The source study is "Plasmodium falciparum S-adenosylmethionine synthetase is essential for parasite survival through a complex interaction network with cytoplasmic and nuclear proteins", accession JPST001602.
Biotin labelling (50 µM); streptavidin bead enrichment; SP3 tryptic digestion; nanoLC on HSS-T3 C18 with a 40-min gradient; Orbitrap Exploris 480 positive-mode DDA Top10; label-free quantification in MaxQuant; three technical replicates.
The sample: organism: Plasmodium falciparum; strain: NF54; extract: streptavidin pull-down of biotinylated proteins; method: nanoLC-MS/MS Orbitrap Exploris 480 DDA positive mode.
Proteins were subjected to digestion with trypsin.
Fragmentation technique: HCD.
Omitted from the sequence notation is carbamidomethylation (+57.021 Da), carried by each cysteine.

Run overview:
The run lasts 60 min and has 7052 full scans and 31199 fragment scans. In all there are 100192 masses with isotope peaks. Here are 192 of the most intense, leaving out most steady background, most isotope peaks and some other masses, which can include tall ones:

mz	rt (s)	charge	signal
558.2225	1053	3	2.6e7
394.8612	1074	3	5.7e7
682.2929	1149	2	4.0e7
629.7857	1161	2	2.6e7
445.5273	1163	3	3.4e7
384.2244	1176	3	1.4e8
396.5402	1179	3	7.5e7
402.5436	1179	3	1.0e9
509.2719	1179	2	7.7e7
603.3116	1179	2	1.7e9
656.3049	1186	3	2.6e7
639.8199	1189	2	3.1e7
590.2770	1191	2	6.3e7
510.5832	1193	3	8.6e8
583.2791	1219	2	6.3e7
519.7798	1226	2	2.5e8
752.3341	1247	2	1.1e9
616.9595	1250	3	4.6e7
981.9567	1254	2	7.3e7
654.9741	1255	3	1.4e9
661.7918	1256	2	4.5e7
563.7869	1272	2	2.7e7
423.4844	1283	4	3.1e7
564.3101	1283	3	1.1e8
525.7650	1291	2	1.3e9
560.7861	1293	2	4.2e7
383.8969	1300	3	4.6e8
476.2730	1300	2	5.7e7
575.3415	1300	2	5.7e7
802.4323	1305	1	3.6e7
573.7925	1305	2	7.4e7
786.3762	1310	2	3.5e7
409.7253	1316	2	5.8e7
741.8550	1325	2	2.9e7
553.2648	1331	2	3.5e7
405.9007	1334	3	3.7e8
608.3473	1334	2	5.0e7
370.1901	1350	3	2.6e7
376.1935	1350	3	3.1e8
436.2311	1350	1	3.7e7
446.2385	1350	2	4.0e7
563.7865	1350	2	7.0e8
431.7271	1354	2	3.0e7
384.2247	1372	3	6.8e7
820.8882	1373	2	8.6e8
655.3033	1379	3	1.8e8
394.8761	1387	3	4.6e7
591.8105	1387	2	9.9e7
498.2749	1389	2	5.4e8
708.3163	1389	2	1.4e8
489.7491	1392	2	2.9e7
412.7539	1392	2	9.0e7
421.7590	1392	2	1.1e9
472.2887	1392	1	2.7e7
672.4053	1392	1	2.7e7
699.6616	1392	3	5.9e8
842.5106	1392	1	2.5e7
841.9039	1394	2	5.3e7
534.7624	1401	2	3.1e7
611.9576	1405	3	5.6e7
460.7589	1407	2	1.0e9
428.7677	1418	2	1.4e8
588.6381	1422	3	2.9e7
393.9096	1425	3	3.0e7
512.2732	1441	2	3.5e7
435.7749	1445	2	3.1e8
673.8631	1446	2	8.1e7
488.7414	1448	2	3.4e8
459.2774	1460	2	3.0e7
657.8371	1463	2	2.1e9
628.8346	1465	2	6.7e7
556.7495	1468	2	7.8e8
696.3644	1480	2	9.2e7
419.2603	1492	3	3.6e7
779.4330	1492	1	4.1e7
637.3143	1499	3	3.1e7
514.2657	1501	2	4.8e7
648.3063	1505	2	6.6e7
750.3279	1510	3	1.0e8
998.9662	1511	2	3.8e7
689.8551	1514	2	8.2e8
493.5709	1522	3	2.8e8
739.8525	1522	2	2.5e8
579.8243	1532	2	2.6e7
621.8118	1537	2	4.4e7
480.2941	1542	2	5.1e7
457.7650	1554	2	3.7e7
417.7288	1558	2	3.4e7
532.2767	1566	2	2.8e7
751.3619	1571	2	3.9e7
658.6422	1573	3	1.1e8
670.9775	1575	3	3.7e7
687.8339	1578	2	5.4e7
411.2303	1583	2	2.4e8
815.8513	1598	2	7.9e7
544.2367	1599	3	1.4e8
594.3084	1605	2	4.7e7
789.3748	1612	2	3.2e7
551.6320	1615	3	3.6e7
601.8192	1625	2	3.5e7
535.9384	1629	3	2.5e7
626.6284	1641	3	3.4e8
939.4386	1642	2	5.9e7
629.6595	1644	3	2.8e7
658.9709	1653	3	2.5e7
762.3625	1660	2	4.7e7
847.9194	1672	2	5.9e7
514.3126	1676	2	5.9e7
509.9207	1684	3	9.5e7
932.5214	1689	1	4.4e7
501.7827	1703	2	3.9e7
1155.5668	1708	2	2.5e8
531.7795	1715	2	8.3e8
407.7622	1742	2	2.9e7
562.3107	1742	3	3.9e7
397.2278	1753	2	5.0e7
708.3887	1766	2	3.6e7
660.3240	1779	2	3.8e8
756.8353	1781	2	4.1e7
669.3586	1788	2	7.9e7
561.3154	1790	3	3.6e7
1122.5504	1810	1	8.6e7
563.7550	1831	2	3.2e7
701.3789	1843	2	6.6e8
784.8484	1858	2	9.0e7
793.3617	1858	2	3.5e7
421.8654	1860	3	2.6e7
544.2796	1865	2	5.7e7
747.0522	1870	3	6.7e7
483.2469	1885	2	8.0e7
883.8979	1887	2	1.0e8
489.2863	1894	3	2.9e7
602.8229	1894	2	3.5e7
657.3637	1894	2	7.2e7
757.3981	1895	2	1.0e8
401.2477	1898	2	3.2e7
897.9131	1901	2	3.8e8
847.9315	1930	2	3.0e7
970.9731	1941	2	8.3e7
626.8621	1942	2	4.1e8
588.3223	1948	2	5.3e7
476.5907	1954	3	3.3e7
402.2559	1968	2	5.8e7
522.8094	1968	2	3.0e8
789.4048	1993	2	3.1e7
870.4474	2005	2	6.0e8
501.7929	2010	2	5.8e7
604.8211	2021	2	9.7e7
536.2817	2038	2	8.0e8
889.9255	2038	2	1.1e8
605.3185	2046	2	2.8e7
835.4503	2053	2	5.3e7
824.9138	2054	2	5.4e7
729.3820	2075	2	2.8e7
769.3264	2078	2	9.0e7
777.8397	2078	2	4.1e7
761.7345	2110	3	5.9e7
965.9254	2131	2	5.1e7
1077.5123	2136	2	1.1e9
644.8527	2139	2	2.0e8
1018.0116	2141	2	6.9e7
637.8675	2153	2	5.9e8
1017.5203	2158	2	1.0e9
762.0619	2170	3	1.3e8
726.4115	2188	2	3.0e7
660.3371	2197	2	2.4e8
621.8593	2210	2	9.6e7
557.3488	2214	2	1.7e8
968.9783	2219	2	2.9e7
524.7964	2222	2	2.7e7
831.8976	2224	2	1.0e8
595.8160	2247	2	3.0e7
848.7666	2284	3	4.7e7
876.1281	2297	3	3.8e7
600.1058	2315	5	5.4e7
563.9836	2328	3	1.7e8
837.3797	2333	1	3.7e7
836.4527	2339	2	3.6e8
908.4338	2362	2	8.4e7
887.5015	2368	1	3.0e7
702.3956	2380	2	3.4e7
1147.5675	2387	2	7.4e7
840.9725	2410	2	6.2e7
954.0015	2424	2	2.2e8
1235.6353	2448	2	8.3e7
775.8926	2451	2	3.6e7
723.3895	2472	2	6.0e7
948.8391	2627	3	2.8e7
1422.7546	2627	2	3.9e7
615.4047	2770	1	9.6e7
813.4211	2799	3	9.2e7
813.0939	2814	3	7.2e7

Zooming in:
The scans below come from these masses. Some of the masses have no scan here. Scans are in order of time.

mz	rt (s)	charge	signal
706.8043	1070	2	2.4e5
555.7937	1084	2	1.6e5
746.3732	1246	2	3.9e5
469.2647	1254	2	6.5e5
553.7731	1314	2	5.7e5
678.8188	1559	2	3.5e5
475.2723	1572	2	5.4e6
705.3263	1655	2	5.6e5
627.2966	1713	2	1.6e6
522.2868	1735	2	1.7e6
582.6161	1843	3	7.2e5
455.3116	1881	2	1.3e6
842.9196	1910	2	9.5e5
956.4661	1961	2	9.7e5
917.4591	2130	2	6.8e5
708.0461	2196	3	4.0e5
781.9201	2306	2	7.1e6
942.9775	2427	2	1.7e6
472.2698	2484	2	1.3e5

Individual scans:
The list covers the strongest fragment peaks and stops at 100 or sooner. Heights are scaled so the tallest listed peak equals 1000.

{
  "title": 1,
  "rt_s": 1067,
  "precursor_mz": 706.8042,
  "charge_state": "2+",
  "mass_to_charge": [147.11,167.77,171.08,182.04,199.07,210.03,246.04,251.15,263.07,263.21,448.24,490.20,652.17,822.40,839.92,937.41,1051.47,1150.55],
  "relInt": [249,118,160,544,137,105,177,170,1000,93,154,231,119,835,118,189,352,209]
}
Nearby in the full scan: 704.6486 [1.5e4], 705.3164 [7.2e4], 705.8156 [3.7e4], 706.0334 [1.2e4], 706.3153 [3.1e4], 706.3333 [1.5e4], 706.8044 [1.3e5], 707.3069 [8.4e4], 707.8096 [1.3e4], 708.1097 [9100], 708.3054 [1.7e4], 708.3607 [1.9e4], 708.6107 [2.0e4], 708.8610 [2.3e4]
Peptide call: DM[Oxidation]VNDPNYDSVK (almost certain)
Peak identities:
147.11: y1
448.24: y4
822.40: y7
1051.47: y9
1150.55: y10
263.07: b2
199.07: b2-CH4SO

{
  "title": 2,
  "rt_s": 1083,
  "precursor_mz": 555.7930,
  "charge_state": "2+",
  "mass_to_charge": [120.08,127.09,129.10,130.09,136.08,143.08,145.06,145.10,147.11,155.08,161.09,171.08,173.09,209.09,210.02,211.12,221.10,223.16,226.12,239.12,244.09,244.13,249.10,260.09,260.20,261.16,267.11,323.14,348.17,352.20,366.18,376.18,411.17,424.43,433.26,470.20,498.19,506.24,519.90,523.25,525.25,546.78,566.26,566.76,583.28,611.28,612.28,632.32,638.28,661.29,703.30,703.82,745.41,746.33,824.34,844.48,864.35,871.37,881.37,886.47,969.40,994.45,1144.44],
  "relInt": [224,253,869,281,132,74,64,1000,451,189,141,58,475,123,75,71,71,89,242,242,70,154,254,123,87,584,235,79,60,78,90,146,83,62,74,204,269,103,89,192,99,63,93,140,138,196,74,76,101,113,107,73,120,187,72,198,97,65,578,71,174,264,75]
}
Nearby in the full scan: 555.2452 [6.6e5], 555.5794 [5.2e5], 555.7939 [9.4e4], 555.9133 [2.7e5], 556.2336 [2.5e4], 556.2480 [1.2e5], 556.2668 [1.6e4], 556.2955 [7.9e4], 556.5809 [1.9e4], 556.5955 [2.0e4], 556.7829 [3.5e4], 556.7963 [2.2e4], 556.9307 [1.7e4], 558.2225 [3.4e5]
Peptide call: EHVINEELK (highly likely)
Peak identities:
147.11: y1
260.20: y2
632.32: y5
745.41: y6
844.48: y7
267.11: b2
366.18: b3
129.10: y1-H2O
130.09: y1-NH3
249.10: b2-H2O
348.17: b3-H2O
239.12: a2

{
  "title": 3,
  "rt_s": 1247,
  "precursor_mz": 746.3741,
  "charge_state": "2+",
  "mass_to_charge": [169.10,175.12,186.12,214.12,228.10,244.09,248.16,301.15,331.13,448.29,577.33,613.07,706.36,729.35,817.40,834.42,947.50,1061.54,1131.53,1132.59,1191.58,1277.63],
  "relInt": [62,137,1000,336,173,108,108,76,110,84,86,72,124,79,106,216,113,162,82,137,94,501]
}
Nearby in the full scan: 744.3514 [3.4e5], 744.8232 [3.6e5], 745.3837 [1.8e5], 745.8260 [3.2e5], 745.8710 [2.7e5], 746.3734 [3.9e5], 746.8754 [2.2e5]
Peptide call: NVSENIQEESITK with an M+1 precursor (almost certain)
Peak identities:
248.16: y2
448.29: y4
577.33: y5
706.36: y6
834.42: y7
947.50: y8
1061.54: y9
1277.63: y11
214.12: b2
301.15: b3
817.40: y7-NH3
186.12: a2
244.09: int. EN
331.13: int. SEN

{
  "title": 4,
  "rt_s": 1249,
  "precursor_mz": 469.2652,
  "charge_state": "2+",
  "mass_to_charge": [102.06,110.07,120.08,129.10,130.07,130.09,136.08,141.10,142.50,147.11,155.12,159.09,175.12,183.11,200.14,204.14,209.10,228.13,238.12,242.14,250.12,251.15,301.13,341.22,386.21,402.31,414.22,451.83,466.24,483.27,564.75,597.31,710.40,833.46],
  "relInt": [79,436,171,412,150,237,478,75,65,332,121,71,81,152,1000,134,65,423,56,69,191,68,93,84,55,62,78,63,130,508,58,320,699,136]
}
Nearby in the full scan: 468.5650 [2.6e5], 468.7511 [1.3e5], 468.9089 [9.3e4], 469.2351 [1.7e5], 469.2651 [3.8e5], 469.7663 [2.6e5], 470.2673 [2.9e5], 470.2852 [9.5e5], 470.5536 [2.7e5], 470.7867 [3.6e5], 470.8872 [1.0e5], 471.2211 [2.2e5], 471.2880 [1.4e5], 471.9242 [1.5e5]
Peptide call: NILNPPNR (almost certain)
Peak identities:
175.12: y1
386.21: y3
483.27: y4
242.14: y4^2+
597.31: y5
710.40: y6
228.13: b2
341.22: b3
466.24: y4-NH3
200.14: a2

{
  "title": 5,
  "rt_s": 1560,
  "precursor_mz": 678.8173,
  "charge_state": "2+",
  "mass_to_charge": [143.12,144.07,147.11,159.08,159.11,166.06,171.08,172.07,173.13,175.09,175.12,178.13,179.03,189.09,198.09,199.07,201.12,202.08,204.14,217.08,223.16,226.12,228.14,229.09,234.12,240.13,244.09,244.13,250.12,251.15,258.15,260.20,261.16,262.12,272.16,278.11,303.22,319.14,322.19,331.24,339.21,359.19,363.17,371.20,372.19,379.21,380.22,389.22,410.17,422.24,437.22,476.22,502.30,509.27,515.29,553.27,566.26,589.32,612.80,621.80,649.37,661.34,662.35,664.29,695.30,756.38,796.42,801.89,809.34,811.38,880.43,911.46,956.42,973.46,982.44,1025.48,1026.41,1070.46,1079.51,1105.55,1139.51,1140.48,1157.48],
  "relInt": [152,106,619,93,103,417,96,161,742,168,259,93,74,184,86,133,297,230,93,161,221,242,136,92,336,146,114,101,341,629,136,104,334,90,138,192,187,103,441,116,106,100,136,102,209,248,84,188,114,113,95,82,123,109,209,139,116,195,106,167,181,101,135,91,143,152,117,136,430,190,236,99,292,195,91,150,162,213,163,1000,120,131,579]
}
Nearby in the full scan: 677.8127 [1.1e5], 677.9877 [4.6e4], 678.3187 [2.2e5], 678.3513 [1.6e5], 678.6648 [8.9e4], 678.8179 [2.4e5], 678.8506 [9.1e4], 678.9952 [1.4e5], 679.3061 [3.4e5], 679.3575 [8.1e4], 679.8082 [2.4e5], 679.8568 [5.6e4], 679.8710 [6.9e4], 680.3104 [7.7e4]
Peptide call: DTNNDFFIQNK with an M+1 precursor (highly likely)
Peak identities:
147.11: y1
261.16: y2
389.22: y3
502.30: y4
649.37: y5
911.46: y7
217.08: b2
244.13: y2-NH3
371.20: y3-H2O
372.19: y3-NH3
199.07: b2-H2O
189.09: a2

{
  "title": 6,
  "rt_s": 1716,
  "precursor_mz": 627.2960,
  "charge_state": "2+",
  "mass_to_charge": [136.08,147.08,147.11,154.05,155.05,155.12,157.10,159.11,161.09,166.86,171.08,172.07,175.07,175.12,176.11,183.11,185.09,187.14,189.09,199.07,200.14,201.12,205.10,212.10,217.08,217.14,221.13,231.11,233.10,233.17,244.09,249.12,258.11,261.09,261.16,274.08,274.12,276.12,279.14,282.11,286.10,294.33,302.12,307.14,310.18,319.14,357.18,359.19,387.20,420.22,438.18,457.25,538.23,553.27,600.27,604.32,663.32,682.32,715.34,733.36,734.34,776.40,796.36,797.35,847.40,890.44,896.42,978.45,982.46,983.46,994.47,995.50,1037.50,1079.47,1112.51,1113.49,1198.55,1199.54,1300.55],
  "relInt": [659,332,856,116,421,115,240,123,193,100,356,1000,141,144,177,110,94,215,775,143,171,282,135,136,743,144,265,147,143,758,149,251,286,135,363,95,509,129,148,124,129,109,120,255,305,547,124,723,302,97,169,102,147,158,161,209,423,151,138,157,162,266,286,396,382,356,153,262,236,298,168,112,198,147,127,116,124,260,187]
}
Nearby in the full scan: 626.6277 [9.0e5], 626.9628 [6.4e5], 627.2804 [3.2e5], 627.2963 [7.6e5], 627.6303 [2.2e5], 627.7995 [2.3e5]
Peptide call: SEFNLNELCK (almost certain)
Peak identities:
147.11: y1
307.14: y2
420.22: y3
663.32: y5
776.40: y6
890.44: y7
1037.50: y8
217.08: b2
199.07: b2-H2O
189.09: a2
357.18: int. LNE
Apparently also in the isolation window: GNFLFTSESVNEGHPDK [z=3] - b2 172.07, b3 319.14, y3 359.19, y6 682.32, y7 796.36, b8 896.42, y9 982.46

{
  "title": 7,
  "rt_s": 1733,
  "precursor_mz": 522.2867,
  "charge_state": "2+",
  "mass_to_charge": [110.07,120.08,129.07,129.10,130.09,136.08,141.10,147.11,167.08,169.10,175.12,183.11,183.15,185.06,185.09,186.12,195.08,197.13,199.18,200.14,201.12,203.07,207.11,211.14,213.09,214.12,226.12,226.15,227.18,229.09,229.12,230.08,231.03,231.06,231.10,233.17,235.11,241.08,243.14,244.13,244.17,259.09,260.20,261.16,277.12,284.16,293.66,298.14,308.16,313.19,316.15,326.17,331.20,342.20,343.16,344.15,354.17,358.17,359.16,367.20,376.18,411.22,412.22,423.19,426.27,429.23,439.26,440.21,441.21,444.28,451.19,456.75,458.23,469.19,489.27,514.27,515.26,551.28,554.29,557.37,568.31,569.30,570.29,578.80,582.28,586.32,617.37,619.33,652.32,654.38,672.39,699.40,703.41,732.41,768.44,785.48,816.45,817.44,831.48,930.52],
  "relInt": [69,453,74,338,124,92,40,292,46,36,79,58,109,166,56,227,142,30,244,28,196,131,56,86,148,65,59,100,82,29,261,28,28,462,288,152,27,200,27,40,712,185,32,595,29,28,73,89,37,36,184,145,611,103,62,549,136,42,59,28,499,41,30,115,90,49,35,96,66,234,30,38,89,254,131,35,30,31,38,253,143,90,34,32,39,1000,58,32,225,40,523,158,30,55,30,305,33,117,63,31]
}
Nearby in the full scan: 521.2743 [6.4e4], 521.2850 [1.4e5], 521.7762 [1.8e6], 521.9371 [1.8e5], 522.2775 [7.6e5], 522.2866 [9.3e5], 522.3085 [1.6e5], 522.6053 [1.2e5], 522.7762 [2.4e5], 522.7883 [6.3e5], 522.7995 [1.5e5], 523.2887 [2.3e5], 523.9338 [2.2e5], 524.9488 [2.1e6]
Peptide call: EELDILSPK (almost certain)
Peak identities:
147.11: y1
244.17: y2
331.20: y3
444.28: y4
557.37: y5
672.39: y6
785.48: y7
259.09: b2
129.10: y1-H2O
130.09: y1-NH3
226.15: y2-H2O
313.19: y3-H2O
426.27: y4-H2O
654.38: y6-H2O
241.08: b2-H2O
354.17: b3-H2O
469.19: b4-H2O
582.28: b5-H2O
231.10: a2
342.20: int. LDI
429.23: int. DILS

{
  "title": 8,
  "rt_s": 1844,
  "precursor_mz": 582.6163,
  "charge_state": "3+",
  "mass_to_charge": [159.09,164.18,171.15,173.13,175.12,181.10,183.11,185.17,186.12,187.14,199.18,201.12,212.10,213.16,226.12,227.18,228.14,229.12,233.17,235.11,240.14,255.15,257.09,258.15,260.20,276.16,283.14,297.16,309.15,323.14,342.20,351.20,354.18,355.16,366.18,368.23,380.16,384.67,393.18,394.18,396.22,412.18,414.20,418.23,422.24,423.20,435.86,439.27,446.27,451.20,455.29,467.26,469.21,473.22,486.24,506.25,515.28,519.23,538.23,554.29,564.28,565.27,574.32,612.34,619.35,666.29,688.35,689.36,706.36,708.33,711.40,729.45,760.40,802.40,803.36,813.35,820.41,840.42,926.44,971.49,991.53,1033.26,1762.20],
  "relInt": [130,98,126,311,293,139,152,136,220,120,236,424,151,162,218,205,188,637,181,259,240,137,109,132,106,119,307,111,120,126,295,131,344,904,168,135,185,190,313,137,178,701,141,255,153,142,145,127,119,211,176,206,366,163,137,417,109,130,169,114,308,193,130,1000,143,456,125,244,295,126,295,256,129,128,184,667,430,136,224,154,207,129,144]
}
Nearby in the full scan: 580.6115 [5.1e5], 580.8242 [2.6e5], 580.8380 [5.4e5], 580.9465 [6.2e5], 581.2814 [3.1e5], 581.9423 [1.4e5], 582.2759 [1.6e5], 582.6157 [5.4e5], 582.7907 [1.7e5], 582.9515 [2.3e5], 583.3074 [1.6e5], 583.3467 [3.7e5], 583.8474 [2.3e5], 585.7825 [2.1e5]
Peptide call: N[Deamidated]GLHDQFLNSITEEK (highly likely)
Peak identities:
276.16: y2
506.25: y4
706.36: y6
820.41: y7
423.20: b4
212.10: b4^2+
538.23: b5
666.29: b6
813.35: b7
926.44: b8
688.35: y6-H2O
802.40: y7-H2O
258.15: a3

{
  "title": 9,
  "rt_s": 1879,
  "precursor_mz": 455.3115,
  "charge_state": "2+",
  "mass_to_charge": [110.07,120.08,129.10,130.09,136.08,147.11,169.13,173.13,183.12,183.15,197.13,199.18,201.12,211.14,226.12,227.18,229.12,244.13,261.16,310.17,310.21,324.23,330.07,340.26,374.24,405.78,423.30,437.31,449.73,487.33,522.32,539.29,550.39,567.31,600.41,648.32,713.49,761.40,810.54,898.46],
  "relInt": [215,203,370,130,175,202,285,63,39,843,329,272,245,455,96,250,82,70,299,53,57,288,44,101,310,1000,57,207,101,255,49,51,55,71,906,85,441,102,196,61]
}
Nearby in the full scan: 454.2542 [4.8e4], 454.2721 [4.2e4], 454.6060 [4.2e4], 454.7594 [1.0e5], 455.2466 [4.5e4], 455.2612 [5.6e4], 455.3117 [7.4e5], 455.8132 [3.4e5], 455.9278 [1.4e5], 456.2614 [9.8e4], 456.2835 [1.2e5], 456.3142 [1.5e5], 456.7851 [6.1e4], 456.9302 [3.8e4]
Peptide call: VPILIINK (almost certain)
Peak identities:
147.11: y1
261.16: y2
374.24: y3
487.33: y4
600.41: y5
713.49: y6
810.54: y7
405.78: y7^2+
197.13: b2
310.21: b3
423.30: b4
129.10: y1-H2O
130.09: y1-NH3
244.13: y2-NH3
169.13: a2
183.15: int. PI-CO
199.18: int. IL-CO
211.14: int. PI
227.18: int. IL
324.23: int. PIL
340.26: int. ILI
437.31: int. PILI
550.39: int. PILII

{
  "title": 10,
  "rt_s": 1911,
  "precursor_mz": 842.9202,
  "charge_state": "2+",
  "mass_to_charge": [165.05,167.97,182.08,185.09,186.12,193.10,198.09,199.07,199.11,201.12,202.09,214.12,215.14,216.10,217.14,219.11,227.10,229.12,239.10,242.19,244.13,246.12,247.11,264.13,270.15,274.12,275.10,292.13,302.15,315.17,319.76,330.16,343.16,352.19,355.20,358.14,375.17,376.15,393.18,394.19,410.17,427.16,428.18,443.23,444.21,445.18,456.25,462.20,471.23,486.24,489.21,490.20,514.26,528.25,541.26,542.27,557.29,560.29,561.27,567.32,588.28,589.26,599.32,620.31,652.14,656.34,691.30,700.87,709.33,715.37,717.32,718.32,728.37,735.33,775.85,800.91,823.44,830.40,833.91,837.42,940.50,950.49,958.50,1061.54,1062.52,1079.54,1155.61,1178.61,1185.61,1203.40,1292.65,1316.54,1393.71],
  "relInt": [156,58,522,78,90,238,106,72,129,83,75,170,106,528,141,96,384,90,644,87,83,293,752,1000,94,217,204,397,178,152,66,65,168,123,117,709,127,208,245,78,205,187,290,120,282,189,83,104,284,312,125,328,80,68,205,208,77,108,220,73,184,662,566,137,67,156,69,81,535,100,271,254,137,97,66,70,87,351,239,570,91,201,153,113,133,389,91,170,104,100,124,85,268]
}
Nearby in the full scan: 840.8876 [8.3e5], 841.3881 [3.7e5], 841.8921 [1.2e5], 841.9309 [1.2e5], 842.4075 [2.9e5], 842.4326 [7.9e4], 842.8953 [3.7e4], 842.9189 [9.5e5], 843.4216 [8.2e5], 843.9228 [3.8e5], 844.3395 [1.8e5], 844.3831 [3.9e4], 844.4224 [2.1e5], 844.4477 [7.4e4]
Peptide call: QYTNVEIKPEMIGY (almost certain)
Peak identities:
182.08: y1
239.10: y2
352.19: y3
709.33: y6
837.42: y7
950.49: y8
1079.54: y9
1178.61: y10
1292.65: y11
1393.71: y12
292.13: b2
393.18: b3
735.33: b6
691.30: y6-H2O
1061.54: y9-H2O
1062.52: y9-NH3
274.12: b2-H2O
275.10: b2-NH3
375.17: b3-H2O
376.15: b3-NH3
489.21: b4-H2O
490.20: b4-NH3
588.28: b5-H2O
589.26: b5-NH3
717.32: b6-H2O
718.32: b6-NH3
830.40: b7-H2O
958.50: b8-H2O
264.13: a2
833.91: parent-H2O^2+
186.12: int. NV-CO
198.09: int. TN-H2O
199.11: int. PE-CO
201.12: int. VE-CO
214.12: int. NV
216.10: int. TN
227.10: int. PE
229.12: int. VE
242.19: int. IK
315.17: int. TNV
343.16: int. NVE
355.20: int. KPE
358.14: int. PEM
444.21: int. TNVE
456.25: int. NVEI
471.23: int. PEMI
486.24: int. KPEM
528.25: int. PEMIG

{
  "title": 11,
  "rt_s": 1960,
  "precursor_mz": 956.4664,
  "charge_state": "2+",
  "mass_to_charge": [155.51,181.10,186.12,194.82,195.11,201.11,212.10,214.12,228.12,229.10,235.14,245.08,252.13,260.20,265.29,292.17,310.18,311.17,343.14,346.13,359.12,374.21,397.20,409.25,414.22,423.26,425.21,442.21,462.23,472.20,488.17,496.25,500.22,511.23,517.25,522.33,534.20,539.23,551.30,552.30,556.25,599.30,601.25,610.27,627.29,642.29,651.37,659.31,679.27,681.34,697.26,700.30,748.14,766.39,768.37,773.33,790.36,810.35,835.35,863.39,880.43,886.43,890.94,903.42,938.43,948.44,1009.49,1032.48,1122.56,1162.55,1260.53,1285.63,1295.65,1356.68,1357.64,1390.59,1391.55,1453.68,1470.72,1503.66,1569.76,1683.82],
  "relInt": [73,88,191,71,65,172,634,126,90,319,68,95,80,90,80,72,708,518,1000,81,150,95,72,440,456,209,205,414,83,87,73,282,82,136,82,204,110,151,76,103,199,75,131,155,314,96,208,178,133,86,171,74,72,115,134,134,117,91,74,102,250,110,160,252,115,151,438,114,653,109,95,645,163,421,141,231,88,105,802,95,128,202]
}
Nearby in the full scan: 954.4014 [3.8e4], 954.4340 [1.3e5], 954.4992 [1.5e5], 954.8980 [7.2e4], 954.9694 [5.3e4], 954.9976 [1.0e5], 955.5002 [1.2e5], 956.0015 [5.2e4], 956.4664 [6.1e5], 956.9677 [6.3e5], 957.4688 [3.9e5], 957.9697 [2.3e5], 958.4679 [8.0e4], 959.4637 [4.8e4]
Peptide call: MPNVNAYIENDEIVYK (almost certain)
Peak identities:
310.18: y2
409.25: y3
522.33: y4
651.37: y5
766.39: y6
880.43: y7
1009.49: y8
1122.56: y9
1285.63: y10
1356.68: y11
1470.72: y12
1569.76: y13
1683.82: y14
890.94: y15^2+
229.10: b2
343.14: b3
442.21: b4
556.25: b5
627.29: b6
790.36: b7
1032.48: b9
1390.59: b12
1503.66: b13
292.17: y2-H2O
1453.68: y12-NH3
539.23: b5-NH3
610.27: b6-NH3
773.33: b7-NH3
886.43: b8-NH3
201.11: a2
414.22: a4
599.30: a6
186.12: int. NV-CO
212.10: int. PN
214.12: int. NV
245.08: int. DE
311.17: int. PNV
359.12: int. END
425.21: int. PNVN
472.20: int. IEND
496.25: int. PNVNA

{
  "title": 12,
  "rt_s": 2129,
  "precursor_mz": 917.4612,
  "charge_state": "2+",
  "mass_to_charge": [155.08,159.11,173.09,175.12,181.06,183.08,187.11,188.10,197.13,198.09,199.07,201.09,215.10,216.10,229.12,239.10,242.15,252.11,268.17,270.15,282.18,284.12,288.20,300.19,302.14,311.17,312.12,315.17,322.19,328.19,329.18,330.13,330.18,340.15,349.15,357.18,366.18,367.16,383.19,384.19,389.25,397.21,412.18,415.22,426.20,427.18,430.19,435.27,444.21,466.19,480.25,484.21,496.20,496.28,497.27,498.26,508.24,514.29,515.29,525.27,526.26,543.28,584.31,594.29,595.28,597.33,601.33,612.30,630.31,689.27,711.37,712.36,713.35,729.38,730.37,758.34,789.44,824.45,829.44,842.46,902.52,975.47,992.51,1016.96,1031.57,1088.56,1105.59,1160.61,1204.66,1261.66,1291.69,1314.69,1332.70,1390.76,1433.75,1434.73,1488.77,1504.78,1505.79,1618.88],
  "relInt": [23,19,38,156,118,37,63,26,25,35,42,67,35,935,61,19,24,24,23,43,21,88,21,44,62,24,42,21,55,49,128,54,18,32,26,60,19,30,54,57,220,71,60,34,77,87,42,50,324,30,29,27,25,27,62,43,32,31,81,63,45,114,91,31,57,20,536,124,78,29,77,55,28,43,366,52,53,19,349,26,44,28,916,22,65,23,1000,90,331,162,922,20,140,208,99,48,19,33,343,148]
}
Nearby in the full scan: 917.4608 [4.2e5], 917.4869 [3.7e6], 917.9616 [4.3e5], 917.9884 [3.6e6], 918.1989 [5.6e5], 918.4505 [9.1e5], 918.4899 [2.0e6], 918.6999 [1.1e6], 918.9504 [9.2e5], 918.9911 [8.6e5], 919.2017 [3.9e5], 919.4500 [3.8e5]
Peptide call: EAEATATEELK[Biotin]IFR (about even)
Peak identities:
175.12: y1
322.19: y2
435.27: y3
789.44: y4
902.52: y5
1031.57: y6
1160.61: y7
1261.66: y8
1332.70: y9
1433.75: y10
1504.78: y11
201.09: b2
330.13: b3
1314.69: y9-H2O
183.08: b2-H2O
312.12: b3-H2O
484.21: b5-H2O
173.09: a2
302.14: a3

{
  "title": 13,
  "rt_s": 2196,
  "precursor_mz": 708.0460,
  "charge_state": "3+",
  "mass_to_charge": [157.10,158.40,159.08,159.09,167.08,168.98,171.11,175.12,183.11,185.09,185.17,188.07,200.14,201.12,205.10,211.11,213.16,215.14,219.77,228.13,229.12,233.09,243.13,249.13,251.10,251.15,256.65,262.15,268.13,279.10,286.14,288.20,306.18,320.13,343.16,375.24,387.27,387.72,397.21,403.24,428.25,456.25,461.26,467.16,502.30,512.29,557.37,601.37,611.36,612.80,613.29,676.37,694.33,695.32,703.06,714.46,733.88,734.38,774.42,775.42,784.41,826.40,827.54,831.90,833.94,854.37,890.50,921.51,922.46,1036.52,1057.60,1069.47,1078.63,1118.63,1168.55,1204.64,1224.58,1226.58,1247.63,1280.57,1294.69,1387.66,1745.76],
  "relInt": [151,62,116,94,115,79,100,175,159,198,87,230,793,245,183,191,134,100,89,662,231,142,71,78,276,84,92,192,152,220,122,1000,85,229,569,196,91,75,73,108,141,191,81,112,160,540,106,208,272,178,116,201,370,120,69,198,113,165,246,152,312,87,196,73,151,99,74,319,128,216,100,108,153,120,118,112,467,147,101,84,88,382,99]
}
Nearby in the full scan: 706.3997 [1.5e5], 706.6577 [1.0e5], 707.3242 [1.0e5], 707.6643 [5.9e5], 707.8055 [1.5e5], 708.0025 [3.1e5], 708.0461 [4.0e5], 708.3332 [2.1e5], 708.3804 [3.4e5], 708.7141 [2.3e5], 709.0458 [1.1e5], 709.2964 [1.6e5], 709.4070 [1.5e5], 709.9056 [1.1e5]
Peptide call: NLDLVTN[Deamidated]GTDNHLIVVDLR (almost certain)
Peak identities:
175.12: y1
288.20: y2
403.24: y3
502.30: y4
601.37: y5
714.46: y6
827.54: y7
1078.63: y9
676.37: y12^2+
733.88: y13^2+
784.41: y14^2+
833.94: y15^2+
890.50: y16^2+
228.13: b2
343.16: b3
456.25: b4
211.11: b2-NH3
200.14: a2
428.25: a4
734.38: y13^2+ iso1

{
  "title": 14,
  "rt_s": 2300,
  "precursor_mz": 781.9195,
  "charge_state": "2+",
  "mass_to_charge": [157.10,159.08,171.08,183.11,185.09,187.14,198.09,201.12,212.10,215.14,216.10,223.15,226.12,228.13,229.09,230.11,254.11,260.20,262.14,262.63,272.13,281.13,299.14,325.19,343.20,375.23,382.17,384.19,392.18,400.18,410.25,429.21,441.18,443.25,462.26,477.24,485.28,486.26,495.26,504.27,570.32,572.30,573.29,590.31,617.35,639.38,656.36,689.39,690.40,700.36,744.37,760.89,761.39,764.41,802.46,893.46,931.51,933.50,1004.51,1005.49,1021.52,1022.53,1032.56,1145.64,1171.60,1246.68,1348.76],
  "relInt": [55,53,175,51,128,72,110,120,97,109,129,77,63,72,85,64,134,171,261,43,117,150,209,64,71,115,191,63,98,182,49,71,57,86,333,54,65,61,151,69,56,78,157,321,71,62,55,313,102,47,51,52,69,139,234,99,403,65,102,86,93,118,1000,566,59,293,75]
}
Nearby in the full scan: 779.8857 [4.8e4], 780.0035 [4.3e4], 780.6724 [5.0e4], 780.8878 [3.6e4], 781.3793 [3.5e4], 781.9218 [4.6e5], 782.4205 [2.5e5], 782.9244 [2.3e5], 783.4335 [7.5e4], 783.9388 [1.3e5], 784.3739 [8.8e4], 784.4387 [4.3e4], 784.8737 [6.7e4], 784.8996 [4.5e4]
Peptide call: GASTTLTELVQSIDK (almost certain)
Peak identities:
262.14: y2
375.23: y3
462.26: y4
590.31: y5
689.39: y6
802.46: y7
931.51: y8
1032.56: y9
1145.64: y10
1246.68: y11
216.10: b3
572.30: y5-H2O
573.29: y5-NH3
198.09: b3-H2O
299.14: b4-H2O
400.18: b5-H2O
1171.60: b12-NH3
159.08: int. AS
183.11: int. SI-H2O
187.14: int. TL-CO
201.12: int. SI
215.14: int. TL
228.13: int. VQ
443.25: int. TELV

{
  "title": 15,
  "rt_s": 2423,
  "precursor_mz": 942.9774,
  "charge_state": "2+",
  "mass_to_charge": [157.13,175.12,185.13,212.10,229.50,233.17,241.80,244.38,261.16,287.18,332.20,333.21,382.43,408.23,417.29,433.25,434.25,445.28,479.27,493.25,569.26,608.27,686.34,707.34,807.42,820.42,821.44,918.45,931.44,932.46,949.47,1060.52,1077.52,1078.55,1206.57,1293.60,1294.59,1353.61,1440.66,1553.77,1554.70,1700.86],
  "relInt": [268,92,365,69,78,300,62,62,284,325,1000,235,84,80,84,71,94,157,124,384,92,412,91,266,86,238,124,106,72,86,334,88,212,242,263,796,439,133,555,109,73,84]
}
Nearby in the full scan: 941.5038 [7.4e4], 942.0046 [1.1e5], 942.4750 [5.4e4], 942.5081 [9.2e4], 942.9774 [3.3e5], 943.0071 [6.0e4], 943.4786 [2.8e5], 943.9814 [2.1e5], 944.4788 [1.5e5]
Peptide call: ALFLFSEQELVDCSVK (almost certain)
Peak identities:
493.25: y4
608.27: y5
707.34: y6
820.42: y7
949.47: y8
1077.52: y9
1206.57: y10
1293.60: y11
1440.66: y12
1553.77: y13
185.13: b2
332.20: b3
445.28: b4
157.13: a2
417.29: a4
233.17: int. LF-CO
261.16: int. LF
408.23: int. FLF

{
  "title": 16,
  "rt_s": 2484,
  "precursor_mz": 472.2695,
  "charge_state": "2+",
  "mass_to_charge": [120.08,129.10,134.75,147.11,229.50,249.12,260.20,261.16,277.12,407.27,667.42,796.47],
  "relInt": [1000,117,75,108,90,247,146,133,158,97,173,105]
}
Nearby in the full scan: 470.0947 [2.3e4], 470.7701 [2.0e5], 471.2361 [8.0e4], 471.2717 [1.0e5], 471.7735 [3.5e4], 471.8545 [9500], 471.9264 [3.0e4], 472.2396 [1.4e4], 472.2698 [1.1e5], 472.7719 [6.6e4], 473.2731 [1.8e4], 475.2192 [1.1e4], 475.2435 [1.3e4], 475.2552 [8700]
Peptide call: FEFLFLK (almost certain)
Peak identities:
147.11: y1
260.20: y2
407.27: y3
667.42: y5
796.47: y6
277.12: b2
129.10: y1-H2O
249.12: a2
261.16: int. FL
120.08: imm F

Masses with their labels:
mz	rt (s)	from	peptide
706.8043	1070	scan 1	DM[Oxidation]VNDPNYDSVK
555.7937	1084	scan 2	EHVINEELK
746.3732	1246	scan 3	NVSENIQEESITK with an M+1 precursor
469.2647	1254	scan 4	NILNPPNR
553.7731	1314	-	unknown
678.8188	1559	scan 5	DTNNDFFIQNK with an M+1 precursor
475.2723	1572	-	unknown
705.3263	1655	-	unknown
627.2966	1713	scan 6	SEFNLNELCK
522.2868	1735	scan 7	EELDILSPK
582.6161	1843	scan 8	N[Deamidated]GLHDQFLNSITEEK
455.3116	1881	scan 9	VPILIINK
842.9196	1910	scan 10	QYTNVEIKPEMIGY
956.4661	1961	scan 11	MPNVNAYIENDEIVYK
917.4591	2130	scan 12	EAEATATEELK[Biotin]IFR (only a guess)
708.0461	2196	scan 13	NLDLVTN[Deamidated]GTDNHLIVVDLR
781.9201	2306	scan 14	GASTTLTELVQSIDK
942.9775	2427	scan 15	ALFLFSEQELVDCSVK
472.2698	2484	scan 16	FEFLFLK